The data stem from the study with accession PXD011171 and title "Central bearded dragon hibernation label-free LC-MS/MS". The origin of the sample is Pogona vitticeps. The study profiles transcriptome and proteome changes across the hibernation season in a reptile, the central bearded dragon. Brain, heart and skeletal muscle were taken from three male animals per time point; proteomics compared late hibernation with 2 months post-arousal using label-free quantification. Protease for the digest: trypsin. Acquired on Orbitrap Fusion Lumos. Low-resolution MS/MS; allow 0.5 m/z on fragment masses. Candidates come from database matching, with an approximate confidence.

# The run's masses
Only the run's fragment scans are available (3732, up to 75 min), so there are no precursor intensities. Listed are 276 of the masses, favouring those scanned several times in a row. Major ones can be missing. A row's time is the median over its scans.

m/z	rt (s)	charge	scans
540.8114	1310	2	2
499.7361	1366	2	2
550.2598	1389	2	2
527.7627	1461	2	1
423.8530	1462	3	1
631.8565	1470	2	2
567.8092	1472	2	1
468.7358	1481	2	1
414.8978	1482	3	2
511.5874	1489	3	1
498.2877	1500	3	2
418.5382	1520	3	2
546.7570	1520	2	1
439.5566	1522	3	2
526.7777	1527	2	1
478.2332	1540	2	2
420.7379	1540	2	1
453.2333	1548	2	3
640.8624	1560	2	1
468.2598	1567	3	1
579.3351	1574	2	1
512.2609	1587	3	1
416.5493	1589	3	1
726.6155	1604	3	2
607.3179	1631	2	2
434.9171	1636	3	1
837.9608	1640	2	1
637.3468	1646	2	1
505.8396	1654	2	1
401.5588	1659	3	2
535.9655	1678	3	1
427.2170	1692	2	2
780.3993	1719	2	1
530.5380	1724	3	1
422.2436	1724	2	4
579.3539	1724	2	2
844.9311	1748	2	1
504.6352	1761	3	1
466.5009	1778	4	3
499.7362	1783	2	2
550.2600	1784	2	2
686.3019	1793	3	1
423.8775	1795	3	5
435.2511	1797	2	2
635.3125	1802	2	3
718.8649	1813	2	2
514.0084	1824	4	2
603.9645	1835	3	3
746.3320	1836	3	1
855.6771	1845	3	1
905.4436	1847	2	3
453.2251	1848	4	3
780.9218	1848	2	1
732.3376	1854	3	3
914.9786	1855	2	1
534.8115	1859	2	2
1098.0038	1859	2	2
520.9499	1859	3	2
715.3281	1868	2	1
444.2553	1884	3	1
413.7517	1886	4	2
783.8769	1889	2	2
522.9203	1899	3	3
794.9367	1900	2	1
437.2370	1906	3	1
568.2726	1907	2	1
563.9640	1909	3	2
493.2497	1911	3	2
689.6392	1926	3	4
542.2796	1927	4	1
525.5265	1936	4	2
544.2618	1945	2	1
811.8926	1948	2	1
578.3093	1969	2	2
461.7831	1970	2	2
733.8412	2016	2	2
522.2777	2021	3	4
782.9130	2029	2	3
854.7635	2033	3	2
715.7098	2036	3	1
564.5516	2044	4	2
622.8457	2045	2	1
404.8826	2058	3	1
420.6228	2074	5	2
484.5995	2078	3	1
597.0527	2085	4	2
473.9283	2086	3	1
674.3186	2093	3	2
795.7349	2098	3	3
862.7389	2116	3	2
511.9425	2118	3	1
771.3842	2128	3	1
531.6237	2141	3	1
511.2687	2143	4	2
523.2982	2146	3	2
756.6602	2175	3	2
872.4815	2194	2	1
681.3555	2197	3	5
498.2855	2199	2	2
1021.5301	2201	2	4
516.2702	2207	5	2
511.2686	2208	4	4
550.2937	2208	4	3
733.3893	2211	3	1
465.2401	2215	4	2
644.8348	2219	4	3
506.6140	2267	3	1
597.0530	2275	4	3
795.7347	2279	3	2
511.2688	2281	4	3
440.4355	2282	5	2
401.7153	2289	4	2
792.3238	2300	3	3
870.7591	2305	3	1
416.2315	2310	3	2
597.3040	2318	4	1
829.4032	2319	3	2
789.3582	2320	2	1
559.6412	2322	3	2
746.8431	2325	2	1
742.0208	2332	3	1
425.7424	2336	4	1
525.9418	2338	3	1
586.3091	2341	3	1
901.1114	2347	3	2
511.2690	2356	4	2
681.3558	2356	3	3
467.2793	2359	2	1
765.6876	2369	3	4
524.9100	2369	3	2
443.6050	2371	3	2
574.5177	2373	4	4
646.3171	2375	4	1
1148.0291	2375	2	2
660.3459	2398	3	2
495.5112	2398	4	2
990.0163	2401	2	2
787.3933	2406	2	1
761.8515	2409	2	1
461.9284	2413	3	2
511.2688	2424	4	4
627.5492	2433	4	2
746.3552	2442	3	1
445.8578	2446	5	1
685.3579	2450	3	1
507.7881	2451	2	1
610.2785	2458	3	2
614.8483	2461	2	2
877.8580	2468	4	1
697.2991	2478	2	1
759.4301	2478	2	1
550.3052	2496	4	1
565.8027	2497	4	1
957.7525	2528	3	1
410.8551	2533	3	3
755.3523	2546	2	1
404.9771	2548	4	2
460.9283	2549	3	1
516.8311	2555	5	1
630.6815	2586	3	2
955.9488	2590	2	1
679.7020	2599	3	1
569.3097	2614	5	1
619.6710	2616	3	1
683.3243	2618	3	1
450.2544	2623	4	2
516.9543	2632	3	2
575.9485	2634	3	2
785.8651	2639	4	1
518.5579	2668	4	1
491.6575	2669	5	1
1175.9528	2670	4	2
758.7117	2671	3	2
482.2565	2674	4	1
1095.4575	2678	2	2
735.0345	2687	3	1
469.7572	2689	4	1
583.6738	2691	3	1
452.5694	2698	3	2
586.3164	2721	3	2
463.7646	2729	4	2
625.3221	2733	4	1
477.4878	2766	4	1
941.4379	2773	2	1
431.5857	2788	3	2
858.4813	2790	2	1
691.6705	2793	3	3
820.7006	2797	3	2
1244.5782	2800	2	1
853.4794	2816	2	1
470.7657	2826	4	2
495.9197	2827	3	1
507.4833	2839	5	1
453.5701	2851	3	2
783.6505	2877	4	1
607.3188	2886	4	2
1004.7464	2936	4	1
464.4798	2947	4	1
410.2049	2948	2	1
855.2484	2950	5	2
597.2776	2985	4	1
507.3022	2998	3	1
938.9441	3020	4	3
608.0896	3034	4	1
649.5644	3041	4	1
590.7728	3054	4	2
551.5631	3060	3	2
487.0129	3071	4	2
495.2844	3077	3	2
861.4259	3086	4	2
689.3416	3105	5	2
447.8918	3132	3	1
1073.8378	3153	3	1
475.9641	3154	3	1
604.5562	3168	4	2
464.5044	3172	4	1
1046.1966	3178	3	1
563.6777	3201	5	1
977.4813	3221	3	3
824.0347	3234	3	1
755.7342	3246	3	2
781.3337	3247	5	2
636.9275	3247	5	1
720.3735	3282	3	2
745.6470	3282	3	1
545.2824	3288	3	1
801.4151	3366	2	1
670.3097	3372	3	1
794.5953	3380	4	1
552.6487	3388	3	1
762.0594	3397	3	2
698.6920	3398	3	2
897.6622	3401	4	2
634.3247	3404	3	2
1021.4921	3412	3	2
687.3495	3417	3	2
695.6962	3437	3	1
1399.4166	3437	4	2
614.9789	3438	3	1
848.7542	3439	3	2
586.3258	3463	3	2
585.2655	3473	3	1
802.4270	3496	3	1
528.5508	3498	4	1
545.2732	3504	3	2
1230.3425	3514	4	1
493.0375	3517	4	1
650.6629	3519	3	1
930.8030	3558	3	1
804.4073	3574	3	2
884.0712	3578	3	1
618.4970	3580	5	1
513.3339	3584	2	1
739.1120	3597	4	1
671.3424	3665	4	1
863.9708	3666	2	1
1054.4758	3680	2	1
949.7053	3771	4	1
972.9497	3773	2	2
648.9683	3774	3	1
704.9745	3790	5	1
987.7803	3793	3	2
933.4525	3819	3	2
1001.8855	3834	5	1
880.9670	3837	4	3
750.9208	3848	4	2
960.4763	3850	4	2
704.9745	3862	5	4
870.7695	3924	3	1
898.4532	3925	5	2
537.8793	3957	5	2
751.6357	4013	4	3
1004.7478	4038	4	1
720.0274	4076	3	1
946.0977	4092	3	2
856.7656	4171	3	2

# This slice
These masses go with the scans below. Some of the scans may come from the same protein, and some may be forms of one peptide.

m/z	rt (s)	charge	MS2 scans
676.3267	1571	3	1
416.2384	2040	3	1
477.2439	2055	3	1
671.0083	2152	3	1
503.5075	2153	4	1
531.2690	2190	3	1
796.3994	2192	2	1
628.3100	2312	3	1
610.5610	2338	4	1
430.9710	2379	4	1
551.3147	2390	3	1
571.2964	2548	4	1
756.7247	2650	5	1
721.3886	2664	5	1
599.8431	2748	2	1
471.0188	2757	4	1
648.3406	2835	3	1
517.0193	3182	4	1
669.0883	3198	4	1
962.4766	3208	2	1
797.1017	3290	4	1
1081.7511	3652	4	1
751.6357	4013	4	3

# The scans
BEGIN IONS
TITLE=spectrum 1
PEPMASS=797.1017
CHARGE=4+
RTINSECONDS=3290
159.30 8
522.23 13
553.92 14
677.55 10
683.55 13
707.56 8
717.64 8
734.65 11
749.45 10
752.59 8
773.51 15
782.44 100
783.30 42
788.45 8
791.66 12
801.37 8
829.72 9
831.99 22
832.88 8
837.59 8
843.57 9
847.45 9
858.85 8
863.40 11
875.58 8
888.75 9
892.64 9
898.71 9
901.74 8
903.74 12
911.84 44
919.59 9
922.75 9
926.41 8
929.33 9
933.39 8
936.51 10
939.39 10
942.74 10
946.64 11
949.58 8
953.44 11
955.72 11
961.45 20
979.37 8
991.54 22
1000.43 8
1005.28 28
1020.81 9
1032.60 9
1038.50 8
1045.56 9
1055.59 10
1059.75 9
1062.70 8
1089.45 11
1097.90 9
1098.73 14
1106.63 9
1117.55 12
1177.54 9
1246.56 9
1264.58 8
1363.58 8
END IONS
Candidates:
1) KSDC[Carbamidomethyl]GEWQWSVC[Carbamidomethyl]VPTSGDC[Carbamidomethyl]GLGTREGTR [high]
Protein: Pleiotrophin (PTN, A0A6J0TH65)
Ions assigned: W immonium (159.30), y15³⁺ (522.23), y10²⁺ (553.92), y13²⁺ (683.55), y15²⁺ (782.44), y16²⁺ (831.99), b7 (863.40), y17²⁺ (911.84), y9 (946.64), y18²⁺ (961.45), b8 (991.54), y19²⁺ (1005.28), y10 (1106.63), b9 (1177.54), b10 (1264.58), b11 (1363.58)

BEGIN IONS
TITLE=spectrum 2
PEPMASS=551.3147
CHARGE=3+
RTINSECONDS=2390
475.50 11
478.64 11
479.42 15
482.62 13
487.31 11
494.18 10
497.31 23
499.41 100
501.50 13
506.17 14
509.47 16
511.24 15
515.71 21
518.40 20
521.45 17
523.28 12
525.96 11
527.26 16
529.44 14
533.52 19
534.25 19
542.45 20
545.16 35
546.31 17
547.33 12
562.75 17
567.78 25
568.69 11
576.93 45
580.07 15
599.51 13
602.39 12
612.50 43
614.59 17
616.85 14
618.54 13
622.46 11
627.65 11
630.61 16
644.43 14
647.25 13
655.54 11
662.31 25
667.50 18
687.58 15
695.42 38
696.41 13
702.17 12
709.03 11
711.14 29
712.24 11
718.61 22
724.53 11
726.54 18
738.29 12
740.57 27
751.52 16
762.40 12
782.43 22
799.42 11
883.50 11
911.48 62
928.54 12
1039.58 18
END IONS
Candidates:
1) WALELQERLQIPR [very low]
Protein: Dynein axonemal heavy chain 17 (DNAH17, A0ABM5FN10), if the peptide is right
Ions assigned: precursor-H2O³⁺ (545.16), y9²⁺ (576.93), y6 (782.43), y7 (911.48), y8 (1039.58)

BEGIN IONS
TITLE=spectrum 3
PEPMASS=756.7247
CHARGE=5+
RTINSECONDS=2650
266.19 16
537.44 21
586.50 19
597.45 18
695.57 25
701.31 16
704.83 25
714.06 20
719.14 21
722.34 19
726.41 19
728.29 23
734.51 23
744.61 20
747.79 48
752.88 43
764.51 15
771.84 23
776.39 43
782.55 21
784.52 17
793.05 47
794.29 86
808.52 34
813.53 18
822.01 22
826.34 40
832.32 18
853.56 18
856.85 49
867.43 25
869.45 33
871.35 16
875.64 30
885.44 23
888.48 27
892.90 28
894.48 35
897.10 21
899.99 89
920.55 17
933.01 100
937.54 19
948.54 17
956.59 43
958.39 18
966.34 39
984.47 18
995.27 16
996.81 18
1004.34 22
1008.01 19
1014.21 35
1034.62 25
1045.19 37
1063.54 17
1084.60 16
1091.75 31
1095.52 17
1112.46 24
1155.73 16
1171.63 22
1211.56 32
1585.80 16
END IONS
Candidates:
1) SSSSASSFGSVVEEQEGGHDDDPGMESQSSSGTPHKR [very high]
Protein: Rap1 GTPase-activating protein 1 isoform X1 (RAP1GAP, A0ABM5EK50)
Ions assigned: y4 (537.44), y11²⁺ (586.50), y6 (695.57), y21³⁺ (728.29), y7-H2O (764.51), y7 (782.55), b18²⁺ or y24³⁺ (856.85), b10-H2O (867.43), y8 (869.45), b10 (885.44), y25³⁺ (899.99), y26³⁺ (933.01), y9 (956.59), y18²⁺ (966.34), b11 (984.47), y29³⁺ (1014.21), y19²⁺ (1034.62), y10 (1084.60), y21²⁺ (1091.75), y11 (1171.63), y15 (1585.80)

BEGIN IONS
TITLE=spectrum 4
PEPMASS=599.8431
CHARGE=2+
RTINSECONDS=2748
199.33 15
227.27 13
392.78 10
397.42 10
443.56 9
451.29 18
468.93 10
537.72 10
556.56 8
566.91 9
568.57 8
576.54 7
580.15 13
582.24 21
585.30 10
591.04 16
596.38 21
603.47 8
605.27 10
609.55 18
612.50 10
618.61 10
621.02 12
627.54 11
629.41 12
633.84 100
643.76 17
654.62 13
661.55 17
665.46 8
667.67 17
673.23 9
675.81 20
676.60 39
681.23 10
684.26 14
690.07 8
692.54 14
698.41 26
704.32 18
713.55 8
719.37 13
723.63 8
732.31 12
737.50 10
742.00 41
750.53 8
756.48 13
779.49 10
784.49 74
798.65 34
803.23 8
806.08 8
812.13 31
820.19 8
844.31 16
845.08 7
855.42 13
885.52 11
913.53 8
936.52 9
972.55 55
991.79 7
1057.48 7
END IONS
Candidates:
1) LLSTPSPGASLR [high]
Protein: Peripherin isoform X2 (PRPH, A0A6J0SYJ0)
Ions assigned: a2 (199.33), b2 (227.27), y8²⁺ (392.78), precursor-H2O²⁺ (591.04), y8 (784.49), y9 (885.52), y10 (972.55)

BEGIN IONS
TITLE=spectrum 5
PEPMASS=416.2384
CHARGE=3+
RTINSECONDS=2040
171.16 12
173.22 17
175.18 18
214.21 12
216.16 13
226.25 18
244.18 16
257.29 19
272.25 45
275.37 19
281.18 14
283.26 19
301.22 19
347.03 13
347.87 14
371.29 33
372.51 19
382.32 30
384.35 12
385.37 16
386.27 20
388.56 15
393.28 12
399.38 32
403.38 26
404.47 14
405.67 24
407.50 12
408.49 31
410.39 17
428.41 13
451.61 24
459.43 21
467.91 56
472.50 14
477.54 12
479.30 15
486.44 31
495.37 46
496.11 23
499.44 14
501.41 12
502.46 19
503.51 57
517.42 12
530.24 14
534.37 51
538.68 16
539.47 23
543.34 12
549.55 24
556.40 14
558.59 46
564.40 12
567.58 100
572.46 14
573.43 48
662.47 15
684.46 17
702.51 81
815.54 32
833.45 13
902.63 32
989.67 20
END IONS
Candidates:
1) [Acetyl]-AGSSSIEAVKKK [very high]
Protein: Tropomyosin beta chain isoform X5 (TPM2, A0ABM5FUX5)
Ions assigned: b2 (171.16), y2-H2O (257.29), y2 (275.37), y3-H2O (385.37), y3 (403.38), y7²⁺ (408.49), precursor-H2O³⁺ (410.39), y9²⁺ (495.37), y4 (502.46), y5-NH3 (556.40), y11²⁺ (567.58), y5 (573.43), y6 (702.51), y7 (815.54), y8 (902.63), y9 (989.67)

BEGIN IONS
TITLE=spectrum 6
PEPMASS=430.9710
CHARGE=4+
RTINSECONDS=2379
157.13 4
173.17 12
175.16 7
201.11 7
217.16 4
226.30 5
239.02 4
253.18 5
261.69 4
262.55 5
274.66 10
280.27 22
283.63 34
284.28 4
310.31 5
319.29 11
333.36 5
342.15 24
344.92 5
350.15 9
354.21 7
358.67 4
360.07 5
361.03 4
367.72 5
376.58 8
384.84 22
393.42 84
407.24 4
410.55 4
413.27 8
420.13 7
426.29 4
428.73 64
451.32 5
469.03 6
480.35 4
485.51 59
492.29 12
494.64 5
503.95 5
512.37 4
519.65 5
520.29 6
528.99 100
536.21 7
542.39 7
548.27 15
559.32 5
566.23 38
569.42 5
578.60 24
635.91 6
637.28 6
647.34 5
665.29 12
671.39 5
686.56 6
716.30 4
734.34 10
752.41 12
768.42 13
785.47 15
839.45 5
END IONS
Candidates:
1) PDHTDVSLAPEERVR [very high]
Protein: STAM-binding protein (STAMBP, A0A6J0SPN8)
Ions assigned: y1-H2O (157.13), y1 (175.16), y4²⁺ or y7-H2O³⁺ (280.27), b5²⁺ (283.63), b3 (350.15), y6²⁺ (393.42), y3-NH3 (413.27), y7²⁺ (428.73), b4 (451.32), y8²⁺ (485.51), y9²⁺ (528.99), b5-H2O (548.27), y4 (559.32), b5 (566.23), y10²⁺ (578.60), y11²⁺ (635.91), b6-H2O (647.34), b6 (665.29), y5-NH3 (671.39), y12²⁺ (686.56), b7-H2O (734.34), b7 (752.41), y6-NH3 (768.42), y6 (785.47)

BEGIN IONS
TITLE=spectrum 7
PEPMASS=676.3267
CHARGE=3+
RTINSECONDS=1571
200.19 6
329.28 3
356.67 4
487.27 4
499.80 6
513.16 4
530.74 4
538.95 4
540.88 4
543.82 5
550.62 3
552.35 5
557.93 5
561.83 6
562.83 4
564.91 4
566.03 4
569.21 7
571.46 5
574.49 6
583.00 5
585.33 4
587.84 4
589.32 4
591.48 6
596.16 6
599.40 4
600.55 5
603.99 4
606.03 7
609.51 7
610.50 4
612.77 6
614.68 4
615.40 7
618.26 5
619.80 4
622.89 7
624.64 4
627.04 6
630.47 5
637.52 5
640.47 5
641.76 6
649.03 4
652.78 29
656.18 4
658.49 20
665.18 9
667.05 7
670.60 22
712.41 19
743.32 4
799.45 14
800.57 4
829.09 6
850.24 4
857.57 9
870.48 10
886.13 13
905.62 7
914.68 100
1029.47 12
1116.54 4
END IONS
Candidates:
1) AKGGGGGGGSGGGGDKASPQSAPGR [very high]
Protein: Microtubule cross-linking factor 3 isoform X1 (MTCL3, A0ABM5G5X8)
Ions assigned: b2 (200.19), y3 (329.28), y5 (487.27), b9 (599.40), y6 (615.40), y24³⁺ (652.78), b18²⁺ (658.49), precursor-H2O³⁺ (670.60), y7 (712.41), y8 (799.45), y20²⁺ (829.09), y21²⁺ or b13 (857.57), y9 (870.48), y22²⁺ (886.13), y23²⁺ (914.68), b15 (1029.47)

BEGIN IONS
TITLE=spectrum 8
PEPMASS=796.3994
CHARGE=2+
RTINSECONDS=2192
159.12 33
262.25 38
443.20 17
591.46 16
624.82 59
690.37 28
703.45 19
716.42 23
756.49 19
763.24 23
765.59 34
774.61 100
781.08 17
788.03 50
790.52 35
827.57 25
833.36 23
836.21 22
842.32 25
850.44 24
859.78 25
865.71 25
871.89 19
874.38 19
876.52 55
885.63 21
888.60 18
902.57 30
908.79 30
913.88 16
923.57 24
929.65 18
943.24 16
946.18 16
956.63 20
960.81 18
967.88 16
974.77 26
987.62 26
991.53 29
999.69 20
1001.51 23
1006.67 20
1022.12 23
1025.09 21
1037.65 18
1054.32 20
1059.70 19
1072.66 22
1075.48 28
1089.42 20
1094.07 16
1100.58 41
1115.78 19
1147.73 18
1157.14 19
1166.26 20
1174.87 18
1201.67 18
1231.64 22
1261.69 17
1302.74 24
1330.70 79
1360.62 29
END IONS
Candidates:
1) TIETRDGEVVTESR [very high]
Protein: Peripherin isoform X2 (PRPH, A0A6J0SYJ0)
Ions assigned: y2 (262.25), y5 (591.46), y11²⁺ (624.82), y6 (690.37), b6 (716.42), b7-NH3 (756.49), y8 (876.52), b8 (902.57), y9 (991.53), b9 (1001.51), a10 (1072.66), b10 (1100.58), y10 (1147.73), b11 (1201.67), y11-NH3 (1231.64), a12 (1302.74), b12 (1330.70)

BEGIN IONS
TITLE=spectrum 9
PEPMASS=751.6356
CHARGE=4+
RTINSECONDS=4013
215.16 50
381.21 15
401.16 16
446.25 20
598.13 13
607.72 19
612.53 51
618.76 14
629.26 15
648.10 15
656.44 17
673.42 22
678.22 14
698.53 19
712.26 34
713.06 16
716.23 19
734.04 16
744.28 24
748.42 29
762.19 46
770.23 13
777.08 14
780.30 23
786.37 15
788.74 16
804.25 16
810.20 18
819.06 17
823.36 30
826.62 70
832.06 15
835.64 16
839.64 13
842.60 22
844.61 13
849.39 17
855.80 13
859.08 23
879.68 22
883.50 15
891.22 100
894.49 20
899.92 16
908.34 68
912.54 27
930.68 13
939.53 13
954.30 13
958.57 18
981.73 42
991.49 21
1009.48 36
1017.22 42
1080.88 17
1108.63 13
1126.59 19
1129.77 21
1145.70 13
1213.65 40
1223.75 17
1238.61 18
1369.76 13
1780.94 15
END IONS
Candidates:
1) KMVQWKPWEPLVEEPPADQWKWPV [very high]
Protein: NADH dehydrogenase [ubiquinone] 1 alpha subcomplex subunit 5 (NDUFA5, A0A6J0UHS9)
Ions assigned: y2 (215.16), y3 (401.16), b9²⁺ (607.72), y10²⁺ (612.53), b5 (673.42), b11²⁺ (712.26), b12²⁺ (762.19), b13²⁺ (826.62), b14²⁺ (891.22), b15-H2O²⁺ or b22³⁺ (930.68), b15²⁺ (939.53), y7 (958.57), b18²⁺ (1080.88), y9-H2O (1108.63), y9 (1126.59), b9 (1213.65), y10 (1223.75), b20²⁺ (1238.61), b14 (1780.94)

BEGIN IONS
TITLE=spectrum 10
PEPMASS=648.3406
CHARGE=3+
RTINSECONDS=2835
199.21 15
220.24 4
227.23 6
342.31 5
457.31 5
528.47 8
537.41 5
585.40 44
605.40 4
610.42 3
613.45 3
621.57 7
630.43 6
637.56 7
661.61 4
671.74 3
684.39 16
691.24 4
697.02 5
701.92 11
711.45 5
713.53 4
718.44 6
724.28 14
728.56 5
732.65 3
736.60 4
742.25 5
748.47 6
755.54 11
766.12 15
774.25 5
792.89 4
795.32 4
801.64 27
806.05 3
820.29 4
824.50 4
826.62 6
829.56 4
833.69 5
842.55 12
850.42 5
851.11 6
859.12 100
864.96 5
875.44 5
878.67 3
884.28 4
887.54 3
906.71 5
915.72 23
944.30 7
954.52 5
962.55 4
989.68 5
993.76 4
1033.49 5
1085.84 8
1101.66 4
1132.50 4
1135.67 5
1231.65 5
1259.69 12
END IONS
Candidates:
1) LLDAQERQFSAVGAANPR [very high]
Protein: Ras/Rap GTPase-activating protein SynGAP isoform X7 (SYNGAP1, A0ABM5FCW4)
Ions assigned: a2 (199.21), b2 (227.23), b3 (342.31), y4 (457.31), y5 (528.47), y6 (585.40), b11²⁺ (630.43), y12²⁺ (637.56), y7 (684.39), y13²⁺ (701.92), y8 (755.54), y14²⁺ (766.12), y15²⁺ (801.64), y9-H2O (824.50), b7 (826.62), y9 (842.55), y16²⁺ (859.12), y17²⁺ (915.72), b8 (954.52), y10 (989.68), b9 (1101.66), b11 (1259.69)

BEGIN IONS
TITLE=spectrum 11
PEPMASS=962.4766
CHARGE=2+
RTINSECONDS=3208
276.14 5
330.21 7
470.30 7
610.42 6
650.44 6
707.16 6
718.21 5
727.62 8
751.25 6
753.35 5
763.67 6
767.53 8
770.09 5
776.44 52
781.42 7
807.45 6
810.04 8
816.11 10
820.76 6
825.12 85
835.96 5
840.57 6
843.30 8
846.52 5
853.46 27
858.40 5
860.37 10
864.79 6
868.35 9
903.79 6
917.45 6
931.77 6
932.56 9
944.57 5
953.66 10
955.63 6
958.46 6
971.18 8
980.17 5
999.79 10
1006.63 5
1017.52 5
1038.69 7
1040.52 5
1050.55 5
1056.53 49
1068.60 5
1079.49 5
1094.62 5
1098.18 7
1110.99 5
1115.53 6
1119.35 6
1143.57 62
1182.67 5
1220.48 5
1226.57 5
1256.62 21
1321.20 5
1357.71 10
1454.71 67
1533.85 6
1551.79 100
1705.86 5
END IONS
Candidates:
1) AFGPPPTLSPVSYSSSSSR [very high]
Protein: Peripherin isoform X2 (PRPH, A0A6J0SYJ0)
Ions assigned: b3 (276.14), b5 (470.30), y6 (610.42), b7-H2O (650.44), a8 (753.35), y15-H2O²⁺ (767.53), y15²⁺ (776.44), b8 (781.42), y16-H2O²⁺ (816.11), y16²⁺ (825.12), a9 (840.57), y8-NH3 (843.30), y17²⁺ (853.46), y8 (860.37), b9 (868.35), precursor-H2O²⁺ (953.66), y10 (1056.53), y11 (1143.57), y12 (1256.62), y13 (1357.71), y14 (1454.71), y15-H2O (1533.85), y15 (1551.79), y17 (1705.86)

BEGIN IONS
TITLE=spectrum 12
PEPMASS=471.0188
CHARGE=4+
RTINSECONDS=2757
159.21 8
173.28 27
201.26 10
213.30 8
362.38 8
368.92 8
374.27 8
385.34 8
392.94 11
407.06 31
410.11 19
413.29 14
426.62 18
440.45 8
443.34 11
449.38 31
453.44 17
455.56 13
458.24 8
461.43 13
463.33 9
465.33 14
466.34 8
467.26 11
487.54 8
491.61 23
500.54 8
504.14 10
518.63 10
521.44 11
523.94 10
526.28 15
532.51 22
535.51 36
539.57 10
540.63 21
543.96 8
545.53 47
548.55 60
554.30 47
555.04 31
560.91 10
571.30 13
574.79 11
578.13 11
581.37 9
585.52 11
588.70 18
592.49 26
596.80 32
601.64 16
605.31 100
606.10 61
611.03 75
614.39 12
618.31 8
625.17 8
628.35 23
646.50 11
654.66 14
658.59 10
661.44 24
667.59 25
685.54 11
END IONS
Candidates:
1) DARREALPPTIIVSSQK [very high]
Protein: NADH dehydrogenase [ubiquinone] 1 alpha subcomplex subunit 7 (NDUFA7, A0A6J0SJM1)
Ions assigned: a2 (159.21), y3 (362.38), b7²⁺ (407.06), y4 (449.38), b8²⁺ (455.56), b9²⁺ (504.14), y10²⁺ (535.51), b10-H2O²⁺ (545.53), y5 (548.55), b10²⁺ (554.30), b11²⁺ (611.03), b5 (628.35), y6 (661.44), b12²⁺ (667.59)

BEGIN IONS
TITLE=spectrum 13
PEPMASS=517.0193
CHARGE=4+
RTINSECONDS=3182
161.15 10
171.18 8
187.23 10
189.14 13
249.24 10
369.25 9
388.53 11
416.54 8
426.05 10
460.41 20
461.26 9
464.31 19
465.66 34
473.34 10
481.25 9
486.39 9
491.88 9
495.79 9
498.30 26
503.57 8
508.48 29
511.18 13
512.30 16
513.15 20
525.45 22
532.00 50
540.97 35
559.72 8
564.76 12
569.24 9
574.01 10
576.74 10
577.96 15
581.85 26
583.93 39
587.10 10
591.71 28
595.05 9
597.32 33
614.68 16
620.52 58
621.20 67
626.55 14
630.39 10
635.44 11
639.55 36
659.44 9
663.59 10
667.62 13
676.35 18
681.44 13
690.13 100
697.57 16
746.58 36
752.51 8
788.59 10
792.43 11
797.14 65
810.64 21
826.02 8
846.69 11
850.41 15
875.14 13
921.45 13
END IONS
Candidates:
1) STQGVTLTDLKEAEKTMGR [very high]
Protein: Protein phosphatase 1 regulatory subunit (PPP1R12C, A0ABM5EI55)
Ions assigned: a2 (161.15), b2 (189.14), y4 (464.31), b5 (473.34), y9²⁺ (525.45), y14³⁺ (532.00), y10²⁺ (581.85), y16³⁺ (583.93), y11²⁺ (639.55), y12²⁺ (690.13), y13²⁺ (746.58), y7 (792.43), y14²⁺ (797.14), y15²⁺ (846.69), y16²⁺ (875.14), y8 (921.45)

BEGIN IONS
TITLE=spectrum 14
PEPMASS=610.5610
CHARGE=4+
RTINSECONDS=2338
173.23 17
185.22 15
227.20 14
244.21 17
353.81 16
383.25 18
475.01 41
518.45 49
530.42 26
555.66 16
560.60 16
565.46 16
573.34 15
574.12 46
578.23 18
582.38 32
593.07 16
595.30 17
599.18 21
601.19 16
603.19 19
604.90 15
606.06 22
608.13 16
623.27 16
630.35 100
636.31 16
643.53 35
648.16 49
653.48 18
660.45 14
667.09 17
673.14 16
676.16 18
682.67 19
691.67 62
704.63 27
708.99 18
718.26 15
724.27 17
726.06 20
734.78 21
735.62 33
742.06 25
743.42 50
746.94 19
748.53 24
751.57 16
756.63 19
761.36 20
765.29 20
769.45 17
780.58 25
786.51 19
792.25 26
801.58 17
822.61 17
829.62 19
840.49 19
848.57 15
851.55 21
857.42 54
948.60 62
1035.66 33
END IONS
Candidates:
1) SRPSSDLNNSSMQSPAHLKVQR [very high]
Protein: non-specific serine/threonine protein kinase (MARK1, A0A6J0T0Q4)
Ions assigned: b2-NH3 (227.20), b2 (244.21), y8²⁺ (475.01), y9²⁺ (518.45), y4 (530.42), b11²⁺ (573.34), y10²⁺ (582.38), b6 (630.35), y5 (643.53), y11²⁺ (648.16), y12²⁺ (691.67), b7 (743.42), y6 (780.58), y14²⁺ (792.25), y7 (851.55), b8 (857.42), y8 (948.60), y9 (1035.66)

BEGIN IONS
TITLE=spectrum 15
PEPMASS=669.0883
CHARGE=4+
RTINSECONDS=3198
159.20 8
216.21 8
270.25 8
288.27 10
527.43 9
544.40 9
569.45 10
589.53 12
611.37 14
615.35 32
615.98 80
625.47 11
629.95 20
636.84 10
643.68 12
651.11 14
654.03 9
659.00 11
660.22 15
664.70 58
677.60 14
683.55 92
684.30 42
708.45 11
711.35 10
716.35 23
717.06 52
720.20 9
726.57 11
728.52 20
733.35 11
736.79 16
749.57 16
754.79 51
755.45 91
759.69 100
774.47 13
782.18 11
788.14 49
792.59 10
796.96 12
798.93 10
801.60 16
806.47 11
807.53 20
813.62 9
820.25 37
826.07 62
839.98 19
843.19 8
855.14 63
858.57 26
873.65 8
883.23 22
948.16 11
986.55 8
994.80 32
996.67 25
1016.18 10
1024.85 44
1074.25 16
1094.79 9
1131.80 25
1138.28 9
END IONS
Candidates:
1) TGGPVDVGPEYEKNMNEQIAKLQR [very high]
Protein: ATP synthase-coupling factor 6, mitochondrial (ATP5PF, A0A6J0T9P9)
Ions assigned: b2 (159.20), b3 (216.21), b6 or y4-NH3 (527.43), y4 (544.40), y5 (615.35), y10²⁺ (615.98), y17³⁺ or b8 (683.55), y6 (728.52), y12²⁺ (736.79), y19³⁺ (754.79), b15²⁺ (788.14), y13²⁺ (801.60), y21³⁺ (820.25), y14²⁺ (883.23), y17²⁺ (1024.85), y18²⁺ (1074.25), y19²⁺ (1131.80)

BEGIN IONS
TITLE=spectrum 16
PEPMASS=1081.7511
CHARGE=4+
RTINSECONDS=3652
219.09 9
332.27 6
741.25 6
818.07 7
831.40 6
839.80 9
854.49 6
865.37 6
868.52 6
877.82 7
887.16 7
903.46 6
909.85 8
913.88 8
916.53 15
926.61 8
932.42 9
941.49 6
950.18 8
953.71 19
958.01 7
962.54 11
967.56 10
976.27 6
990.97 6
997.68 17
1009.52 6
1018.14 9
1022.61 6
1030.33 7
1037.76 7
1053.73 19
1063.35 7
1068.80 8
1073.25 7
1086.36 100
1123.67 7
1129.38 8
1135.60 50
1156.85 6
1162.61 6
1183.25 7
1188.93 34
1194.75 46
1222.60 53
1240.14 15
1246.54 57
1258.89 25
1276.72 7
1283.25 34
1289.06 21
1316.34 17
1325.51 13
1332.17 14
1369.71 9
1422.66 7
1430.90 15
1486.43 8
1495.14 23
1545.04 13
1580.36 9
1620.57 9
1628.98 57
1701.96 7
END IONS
Candidates:
1) SMLEQATC[Carbamidomethyl]FPAVENDDKPANLSPTLREFMDNEQLC[Carbamidomethyl]PR [very high]
Protein: Alpha-fetoprotein-like (LOC110089944, A0A6J0VBV7)
Ions assigned: b2 (219.09), b3 (332.27), y21³⁺ (839.80), y13²⁺ (854.49), y22³⁺ (877.82), b8-H2O (903.46), y7 (916.53), y15²⁺ (953.71), y26³⁺ (1030.33), y28³⁺ (1086.36), y29-H2O³⁺ (1129.38), y29³⁺ (1135.60), y9 (1162.61), y30³⁺ (1188.93), y20²⁺ (1194.75), y31³⁺ (1222.60), y32-H2O³⁺ (1240.14), y21²⁺ or b23²⁺ (1258.89), y33³⁺ (1289.06), y22²⁺ (1316.34), y35³⁺ (1369.71), y24²⁺ (1430.90), y25-H2O²⁺ (1486.43), y25²⁺ (1495.14), y26²⁺ (1545.04), y27²⁺ (1580.36), y28²⁺ (1628.98)

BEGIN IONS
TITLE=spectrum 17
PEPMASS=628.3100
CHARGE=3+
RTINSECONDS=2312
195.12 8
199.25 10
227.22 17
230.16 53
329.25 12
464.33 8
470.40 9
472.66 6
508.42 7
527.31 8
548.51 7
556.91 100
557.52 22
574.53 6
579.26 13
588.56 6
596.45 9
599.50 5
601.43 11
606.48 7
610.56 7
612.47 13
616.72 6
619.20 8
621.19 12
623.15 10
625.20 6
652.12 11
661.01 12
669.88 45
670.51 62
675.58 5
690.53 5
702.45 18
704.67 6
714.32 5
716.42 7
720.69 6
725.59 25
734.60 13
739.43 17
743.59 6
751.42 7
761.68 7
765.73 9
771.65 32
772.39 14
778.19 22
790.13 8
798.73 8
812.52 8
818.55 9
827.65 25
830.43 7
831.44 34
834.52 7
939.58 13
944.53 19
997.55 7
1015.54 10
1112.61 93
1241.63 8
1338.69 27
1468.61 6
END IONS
Candidates:
1) TQVSEPEPAIETHTSTR [very high]
Protein: Peripherin isoform X2 (PRPH, A0A6J0SYJ0)
Ions assigned: b2 (230.16), b3 (329.25), y4 (464.33), b9²⁺ (470.40), y8²⁺ (472.66), y9²⁺ (508.42), y10²⁺ (556.91), y5 (601.43), y11-H2O²⁺ (612.47), y11²⁺ (621.19), y12-H2O²⁺ (661.01), y12²⁺ (669.88), y6 (702.45), y13-H2O²⁺ (725.59), y13²⁺ (734.60), y14²⁺ (778.19), y15-H2O²⁺ (818.55), y15²⁺ (827.65), y7 (831.44), b9 (939.58), y8 (944.53), y9-H2O (997.55), y9 (1015.54), y10 (1112.61), y11 (1241.63), y12 (1338.69)

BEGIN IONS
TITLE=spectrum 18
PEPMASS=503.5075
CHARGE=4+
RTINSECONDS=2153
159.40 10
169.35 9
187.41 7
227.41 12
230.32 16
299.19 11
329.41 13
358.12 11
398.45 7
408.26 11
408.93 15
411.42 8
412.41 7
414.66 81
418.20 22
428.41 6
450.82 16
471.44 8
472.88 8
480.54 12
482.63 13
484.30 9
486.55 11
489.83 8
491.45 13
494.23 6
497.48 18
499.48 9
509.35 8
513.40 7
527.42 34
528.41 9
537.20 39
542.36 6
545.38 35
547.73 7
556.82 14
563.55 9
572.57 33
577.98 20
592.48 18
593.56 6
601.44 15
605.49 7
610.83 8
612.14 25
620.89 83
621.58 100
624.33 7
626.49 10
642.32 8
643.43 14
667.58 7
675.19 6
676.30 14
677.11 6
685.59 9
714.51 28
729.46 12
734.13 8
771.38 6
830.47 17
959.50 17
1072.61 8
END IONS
Compared with scan 17, the neutral mass is about 128.09 Da heavier. Recurring here: that scan's b2 and b3. Shifted by that mass: that scan's y4 to 592.48 (y5 here), y5 to 729.46 (y6 here), y6 to 830.47 (y7 here), y7 to 959.50 (y8 here), y8 to 1072.61 (y9 here).
Candidates:
1) TQVSEPEPAIETHTSTRK [very high]
Protein: Peripherin isoform X2 (PRPH, A0A6J0SYJ0)
Ions assigned: b2 (230.32), b3 (329.41), b4-H2O (398.45), y11³⁺ (414.66), y8²⁺ (480.54), y13³⁺ (489.83), y4 (491.45), precursor-H2O⁴⁺ (499.48), y9²⁺ (537.20), b5 (545.38), y10-H2O²⁺ (563.55), y10²⁺ (572.57), y5 (592.48), y5+i (593.56), y11-H2O²⁺ (612.14), y11²⁺ (620.89), b6-H2O (624.33), y12²⁺ (685.59), y6 (729.46), y13²⁺ (734.13), b7 (771.38), y7 (830.47), y8 (959.50), y9 (1072.61)

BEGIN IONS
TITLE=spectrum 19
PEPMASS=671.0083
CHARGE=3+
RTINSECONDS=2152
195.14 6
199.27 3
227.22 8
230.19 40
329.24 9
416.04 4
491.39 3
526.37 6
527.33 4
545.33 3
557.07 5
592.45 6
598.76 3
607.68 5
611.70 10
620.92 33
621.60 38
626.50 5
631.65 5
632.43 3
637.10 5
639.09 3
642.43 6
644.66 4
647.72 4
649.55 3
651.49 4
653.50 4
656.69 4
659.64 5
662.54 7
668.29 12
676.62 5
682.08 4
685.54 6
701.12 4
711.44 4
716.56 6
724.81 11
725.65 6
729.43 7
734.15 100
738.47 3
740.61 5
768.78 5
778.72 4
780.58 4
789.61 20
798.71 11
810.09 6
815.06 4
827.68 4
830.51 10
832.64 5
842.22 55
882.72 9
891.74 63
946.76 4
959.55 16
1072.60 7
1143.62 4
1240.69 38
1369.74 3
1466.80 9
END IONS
The same neutral mass as scan 18, in a different charge state and at about the same time. The peaks in common include that scan's y5, y6, y7, y8, y9, y11²⁺, y12²⁺ and y13²⁺.
Candidates:
1) TQVSEPEPAIETHTSTRK [very high]
Protein: Peripherin isoform X2 (PRPH, A0A6J0SYJ0)
Ions assigned: b2 (230.19), b3 (329.24), y4 (491.39), b5 (545.33), y5 (592.45), y11²⁺ (620.92), b6 (642.43), y12²⁺ (685.54), y6-H2O (711.44), y13-H2O²⁺ (724.81), y6 (729.43), y13²⁺ (734.15), y14-H2O²⁺ (789.61), y14²⁺ (798.71), y7 (830.51), y15²⁺ (842.22), y16-H2O²⁺ (882.72), y16²⁺ (891.74), y8 (959.55), y9 (1072.60), y10 (1143.62), y11 (1240.69), y12 (1369.74), y13 (1466.80)

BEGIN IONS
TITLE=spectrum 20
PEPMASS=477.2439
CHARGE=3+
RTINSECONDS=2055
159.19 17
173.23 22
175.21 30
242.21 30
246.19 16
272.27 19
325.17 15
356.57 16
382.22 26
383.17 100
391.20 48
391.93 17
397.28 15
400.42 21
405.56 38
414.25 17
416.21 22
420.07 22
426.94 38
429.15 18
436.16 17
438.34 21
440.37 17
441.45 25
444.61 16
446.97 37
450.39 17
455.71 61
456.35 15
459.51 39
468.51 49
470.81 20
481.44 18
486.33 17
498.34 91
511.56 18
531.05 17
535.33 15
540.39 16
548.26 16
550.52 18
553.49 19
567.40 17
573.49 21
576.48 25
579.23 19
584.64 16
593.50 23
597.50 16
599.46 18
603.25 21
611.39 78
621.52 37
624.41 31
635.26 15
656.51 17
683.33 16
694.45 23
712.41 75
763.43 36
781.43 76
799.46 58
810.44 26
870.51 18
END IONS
Candidates:
1) TSQVYAMKIM[Oxidation]NK [low]
Protein: non-specific serine/threonine protein kinase (DMPK, A0A6J0T7D2), if the peptide is right
Ions assigned: b7²⁺ or y6²⁺ (391.20), b4 (416.21), b8²⁺ (455.71), b5 (579.23), y10²⁺ (621.52), b7 (781.43)

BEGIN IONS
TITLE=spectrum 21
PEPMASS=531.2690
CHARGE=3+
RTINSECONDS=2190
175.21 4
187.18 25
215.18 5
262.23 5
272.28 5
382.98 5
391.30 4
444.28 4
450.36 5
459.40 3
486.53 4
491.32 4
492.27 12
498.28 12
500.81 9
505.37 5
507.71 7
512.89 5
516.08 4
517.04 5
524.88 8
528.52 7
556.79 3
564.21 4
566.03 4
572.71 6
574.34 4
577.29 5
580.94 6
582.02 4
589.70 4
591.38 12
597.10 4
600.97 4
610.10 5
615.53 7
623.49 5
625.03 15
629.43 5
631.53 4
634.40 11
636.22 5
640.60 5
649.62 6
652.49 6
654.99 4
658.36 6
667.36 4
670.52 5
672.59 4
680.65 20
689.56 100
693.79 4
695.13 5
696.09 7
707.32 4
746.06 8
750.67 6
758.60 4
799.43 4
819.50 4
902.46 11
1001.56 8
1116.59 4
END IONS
The same neutral mass as scan 8, in a different charge state and at about the same time. Recurring here: scan 8's b8, b9, y2, y5 and y11²⁺.
Candidates:
1) TIETRDGEVVTESR [very high]
Protein: Peripherin isoform X2 (PRPH, A0A6J0SYJ0)
Ions assigned: y1 (175.21), a2 (187.18), b2 (215.18), y2 (262.23), y3 (391.30), y4 (492.27), y5 (591.38), y11²⁺ (625.03), y12-H2O²⁺ (680.65), y12²⁺ (689.56), y13²⁺ (746.06), y7 (819.50), b8 (902.46), b9 (1001.56)

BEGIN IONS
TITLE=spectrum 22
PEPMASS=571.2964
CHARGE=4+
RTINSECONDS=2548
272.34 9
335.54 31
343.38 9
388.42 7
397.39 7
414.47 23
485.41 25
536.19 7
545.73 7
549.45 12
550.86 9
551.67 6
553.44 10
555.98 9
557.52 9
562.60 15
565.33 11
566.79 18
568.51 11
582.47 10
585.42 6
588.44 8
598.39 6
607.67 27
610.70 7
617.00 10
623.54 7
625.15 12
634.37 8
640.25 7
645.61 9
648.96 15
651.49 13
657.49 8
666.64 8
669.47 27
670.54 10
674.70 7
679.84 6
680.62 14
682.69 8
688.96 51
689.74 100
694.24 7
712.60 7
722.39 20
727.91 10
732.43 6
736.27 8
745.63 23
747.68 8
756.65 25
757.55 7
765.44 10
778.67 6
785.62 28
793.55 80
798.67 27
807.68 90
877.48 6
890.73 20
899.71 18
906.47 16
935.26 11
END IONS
Candidates:
1) SYRGSGGGALYLRSSTPSAAAPR [very high]
Protein: Peripherin isoform X2 (PRPH, A0A6J0SYJ0)
Ions assigned: y2 (272.34), y7²⁺ (335.54), y3 (343.38), y4 (414.47), y5 (485.41), y11²⁺ (550.86), y12-H2O²⁺ (598.39), y12²⁺ (607.67), y7-H2O (651.49), y7 (669.47), y7+i (670.54), y13²⁺ (688.96), b8 (722.39), y14²⁺ (745.63), a9 (765.44), b9 (793.55), b16-H2O²⁺ (798.67), b16²⁺ (807.68), b18-H2O²⁺ (890.73), b18²⁺ (899.71), b10 (906.47), b19²⁺ (935.26)

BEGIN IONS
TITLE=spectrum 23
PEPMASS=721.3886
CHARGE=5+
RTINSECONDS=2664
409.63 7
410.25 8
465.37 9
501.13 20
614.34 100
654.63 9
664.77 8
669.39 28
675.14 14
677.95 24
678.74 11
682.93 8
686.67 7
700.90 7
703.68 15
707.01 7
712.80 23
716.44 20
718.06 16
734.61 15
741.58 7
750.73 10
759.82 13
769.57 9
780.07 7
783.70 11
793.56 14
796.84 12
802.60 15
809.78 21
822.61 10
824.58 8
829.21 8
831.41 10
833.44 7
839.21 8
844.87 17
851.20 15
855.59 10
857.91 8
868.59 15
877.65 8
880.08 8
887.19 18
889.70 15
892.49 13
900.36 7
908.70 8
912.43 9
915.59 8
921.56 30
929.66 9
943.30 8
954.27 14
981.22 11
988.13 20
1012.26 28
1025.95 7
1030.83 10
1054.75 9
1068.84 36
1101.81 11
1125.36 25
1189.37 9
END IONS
Candidates:
1) GKSQQLTVSAAQKPRPSSGNLLQPEAPYGPPRSR [very high]
Protein: Ras/Rap GTPase-activating protein SynGAP isoform X7 (SYNGAP1, A0ABM5FCW4)
Ions assigned: b9²⁺ or y8²⁺ (465.37), y6 (669.39), y19³⁺ or b20³⁺ (675.14), y12²⁺ (677.95), b14²⁺ or b21³⁺ (712.80), precursor-H2O⁵⁺ (718.06), y13²⁺ (734.61), y24³⁺ or b25³⁺ (868.59), y25³⁺ or b26³⁺ (892.49), b9-NH3 or y8-NH3 (912.43), y8 or b9 (929.66), y28³⁺ (988.13), y19²⁺ or b20²⁺ (1012.26), b21²⁺ (1068.84), b22²⁺ (1125.36), b23²⁺ (1189.37)

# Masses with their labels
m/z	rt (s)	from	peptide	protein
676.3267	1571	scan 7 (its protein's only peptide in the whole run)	AKGGGGGGGSGGGGDKASPQSAPGR	MTCL3 (rests on one peptide)
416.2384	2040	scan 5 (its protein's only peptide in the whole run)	[Acetyl]-AGSSSIEAVKKK	TPM2 (rests on one peptide)
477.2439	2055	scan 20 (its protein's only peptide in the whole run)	TSQVYAMKIM[Oxidation]NK (uncertain)	DMPK, if the peptide is right (rests on one peptide)
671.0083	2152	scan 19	TQVSEPEPAIETHTSTRK	PRPH
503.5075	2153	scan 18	TQVSEPEPAIETHTSTRK	PRPH
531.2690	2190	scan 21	TIETRDGEVVTESR	PRPH
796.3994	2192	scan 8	TIETRDGEVVTESR	PRPH
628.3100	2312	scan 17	TQVSEPEPAIETHTSTR	PRPH
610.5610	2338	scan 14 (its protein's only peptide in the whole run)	SRPSSDLNNSSMQSPAHLKVQR	MARK1 (rests on one peptide)
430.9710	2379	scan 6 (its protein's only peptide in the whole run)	PDHTDVSLAPEERVR	STAMBP (rests on one peptide)
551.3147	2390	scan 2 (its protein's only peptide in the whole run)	WALELQERLQIPR (only a guess)	DNAH17, if the peptide is right (rests on one peptide)
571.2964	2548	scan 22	SYRGSGGGALYLRSSTPSAAAPR	PRPH
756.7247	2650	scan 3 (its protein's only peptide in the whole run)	SSSSASSFGSVVEEQEGGHDDDPGMESQSSSGTPHKR	RAP1GAP (rests on one peptide)
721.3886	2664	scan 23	GKSQQLTVSAAQKPRPSSGNLLQPEAPYGPPRSR	SYNGAP1
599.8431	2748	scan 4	LLSTPSPGASLR	PRPH
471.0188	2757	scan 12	DARREALPPTIIVSSQK	NDUFA7
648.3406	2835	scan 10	LLDAQERQFSAVGAANPR	SYNGAP1
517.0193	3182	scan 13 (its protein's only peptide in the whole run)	STQGVTLTDLKEAEKTMGR	PPP1R12C (rests on one peptide)
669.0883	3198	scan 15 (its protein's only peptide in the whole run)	TGGPVDVGPEYEKNMNEQIAKLQR	ATP5PF (rests on one peptide)
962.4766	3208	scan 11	AFGPPPTLSPVSYSSSSSR	PRPH
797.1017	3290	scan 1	KSDC[Carbamidomethyl]GEWQWSVC[Carbamidomethyl]VPTSGDC[Carbamidomethyl]GLGTREGTR	PTN
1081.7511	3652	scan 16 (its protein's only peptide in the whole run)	SMLEQATC[Carbamidomethyl]FPAVENDDKPANLSPTLREFMDNEQLC[Carbamidomethyl]PR	Alpha-fetoprotein-like (A0A6J0VBV7) (rests on one peptide)
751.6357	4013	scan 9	KMVQWKPWEPLVEEPPADQWKWPV	NDUFA5

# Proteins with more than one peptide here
- Scans 4, 8, 11, 17, 18, 19, 21 and 22: 6 peptides of Peripherin isoform X2 (PRPH, A0A6J0SYJ0). These scans cover residues 12-30, 42-76, 427-444 and 450-463 of its 472 residues.
- Scans 10 and 23: 2 peptides of Ras/Rap GTPase-activating protein SynGAP isoform X7 (SYNGAP1, A0ABM5FCW4). These scans cover residues 997-1030 and 1203-1220 of its 1258 residues.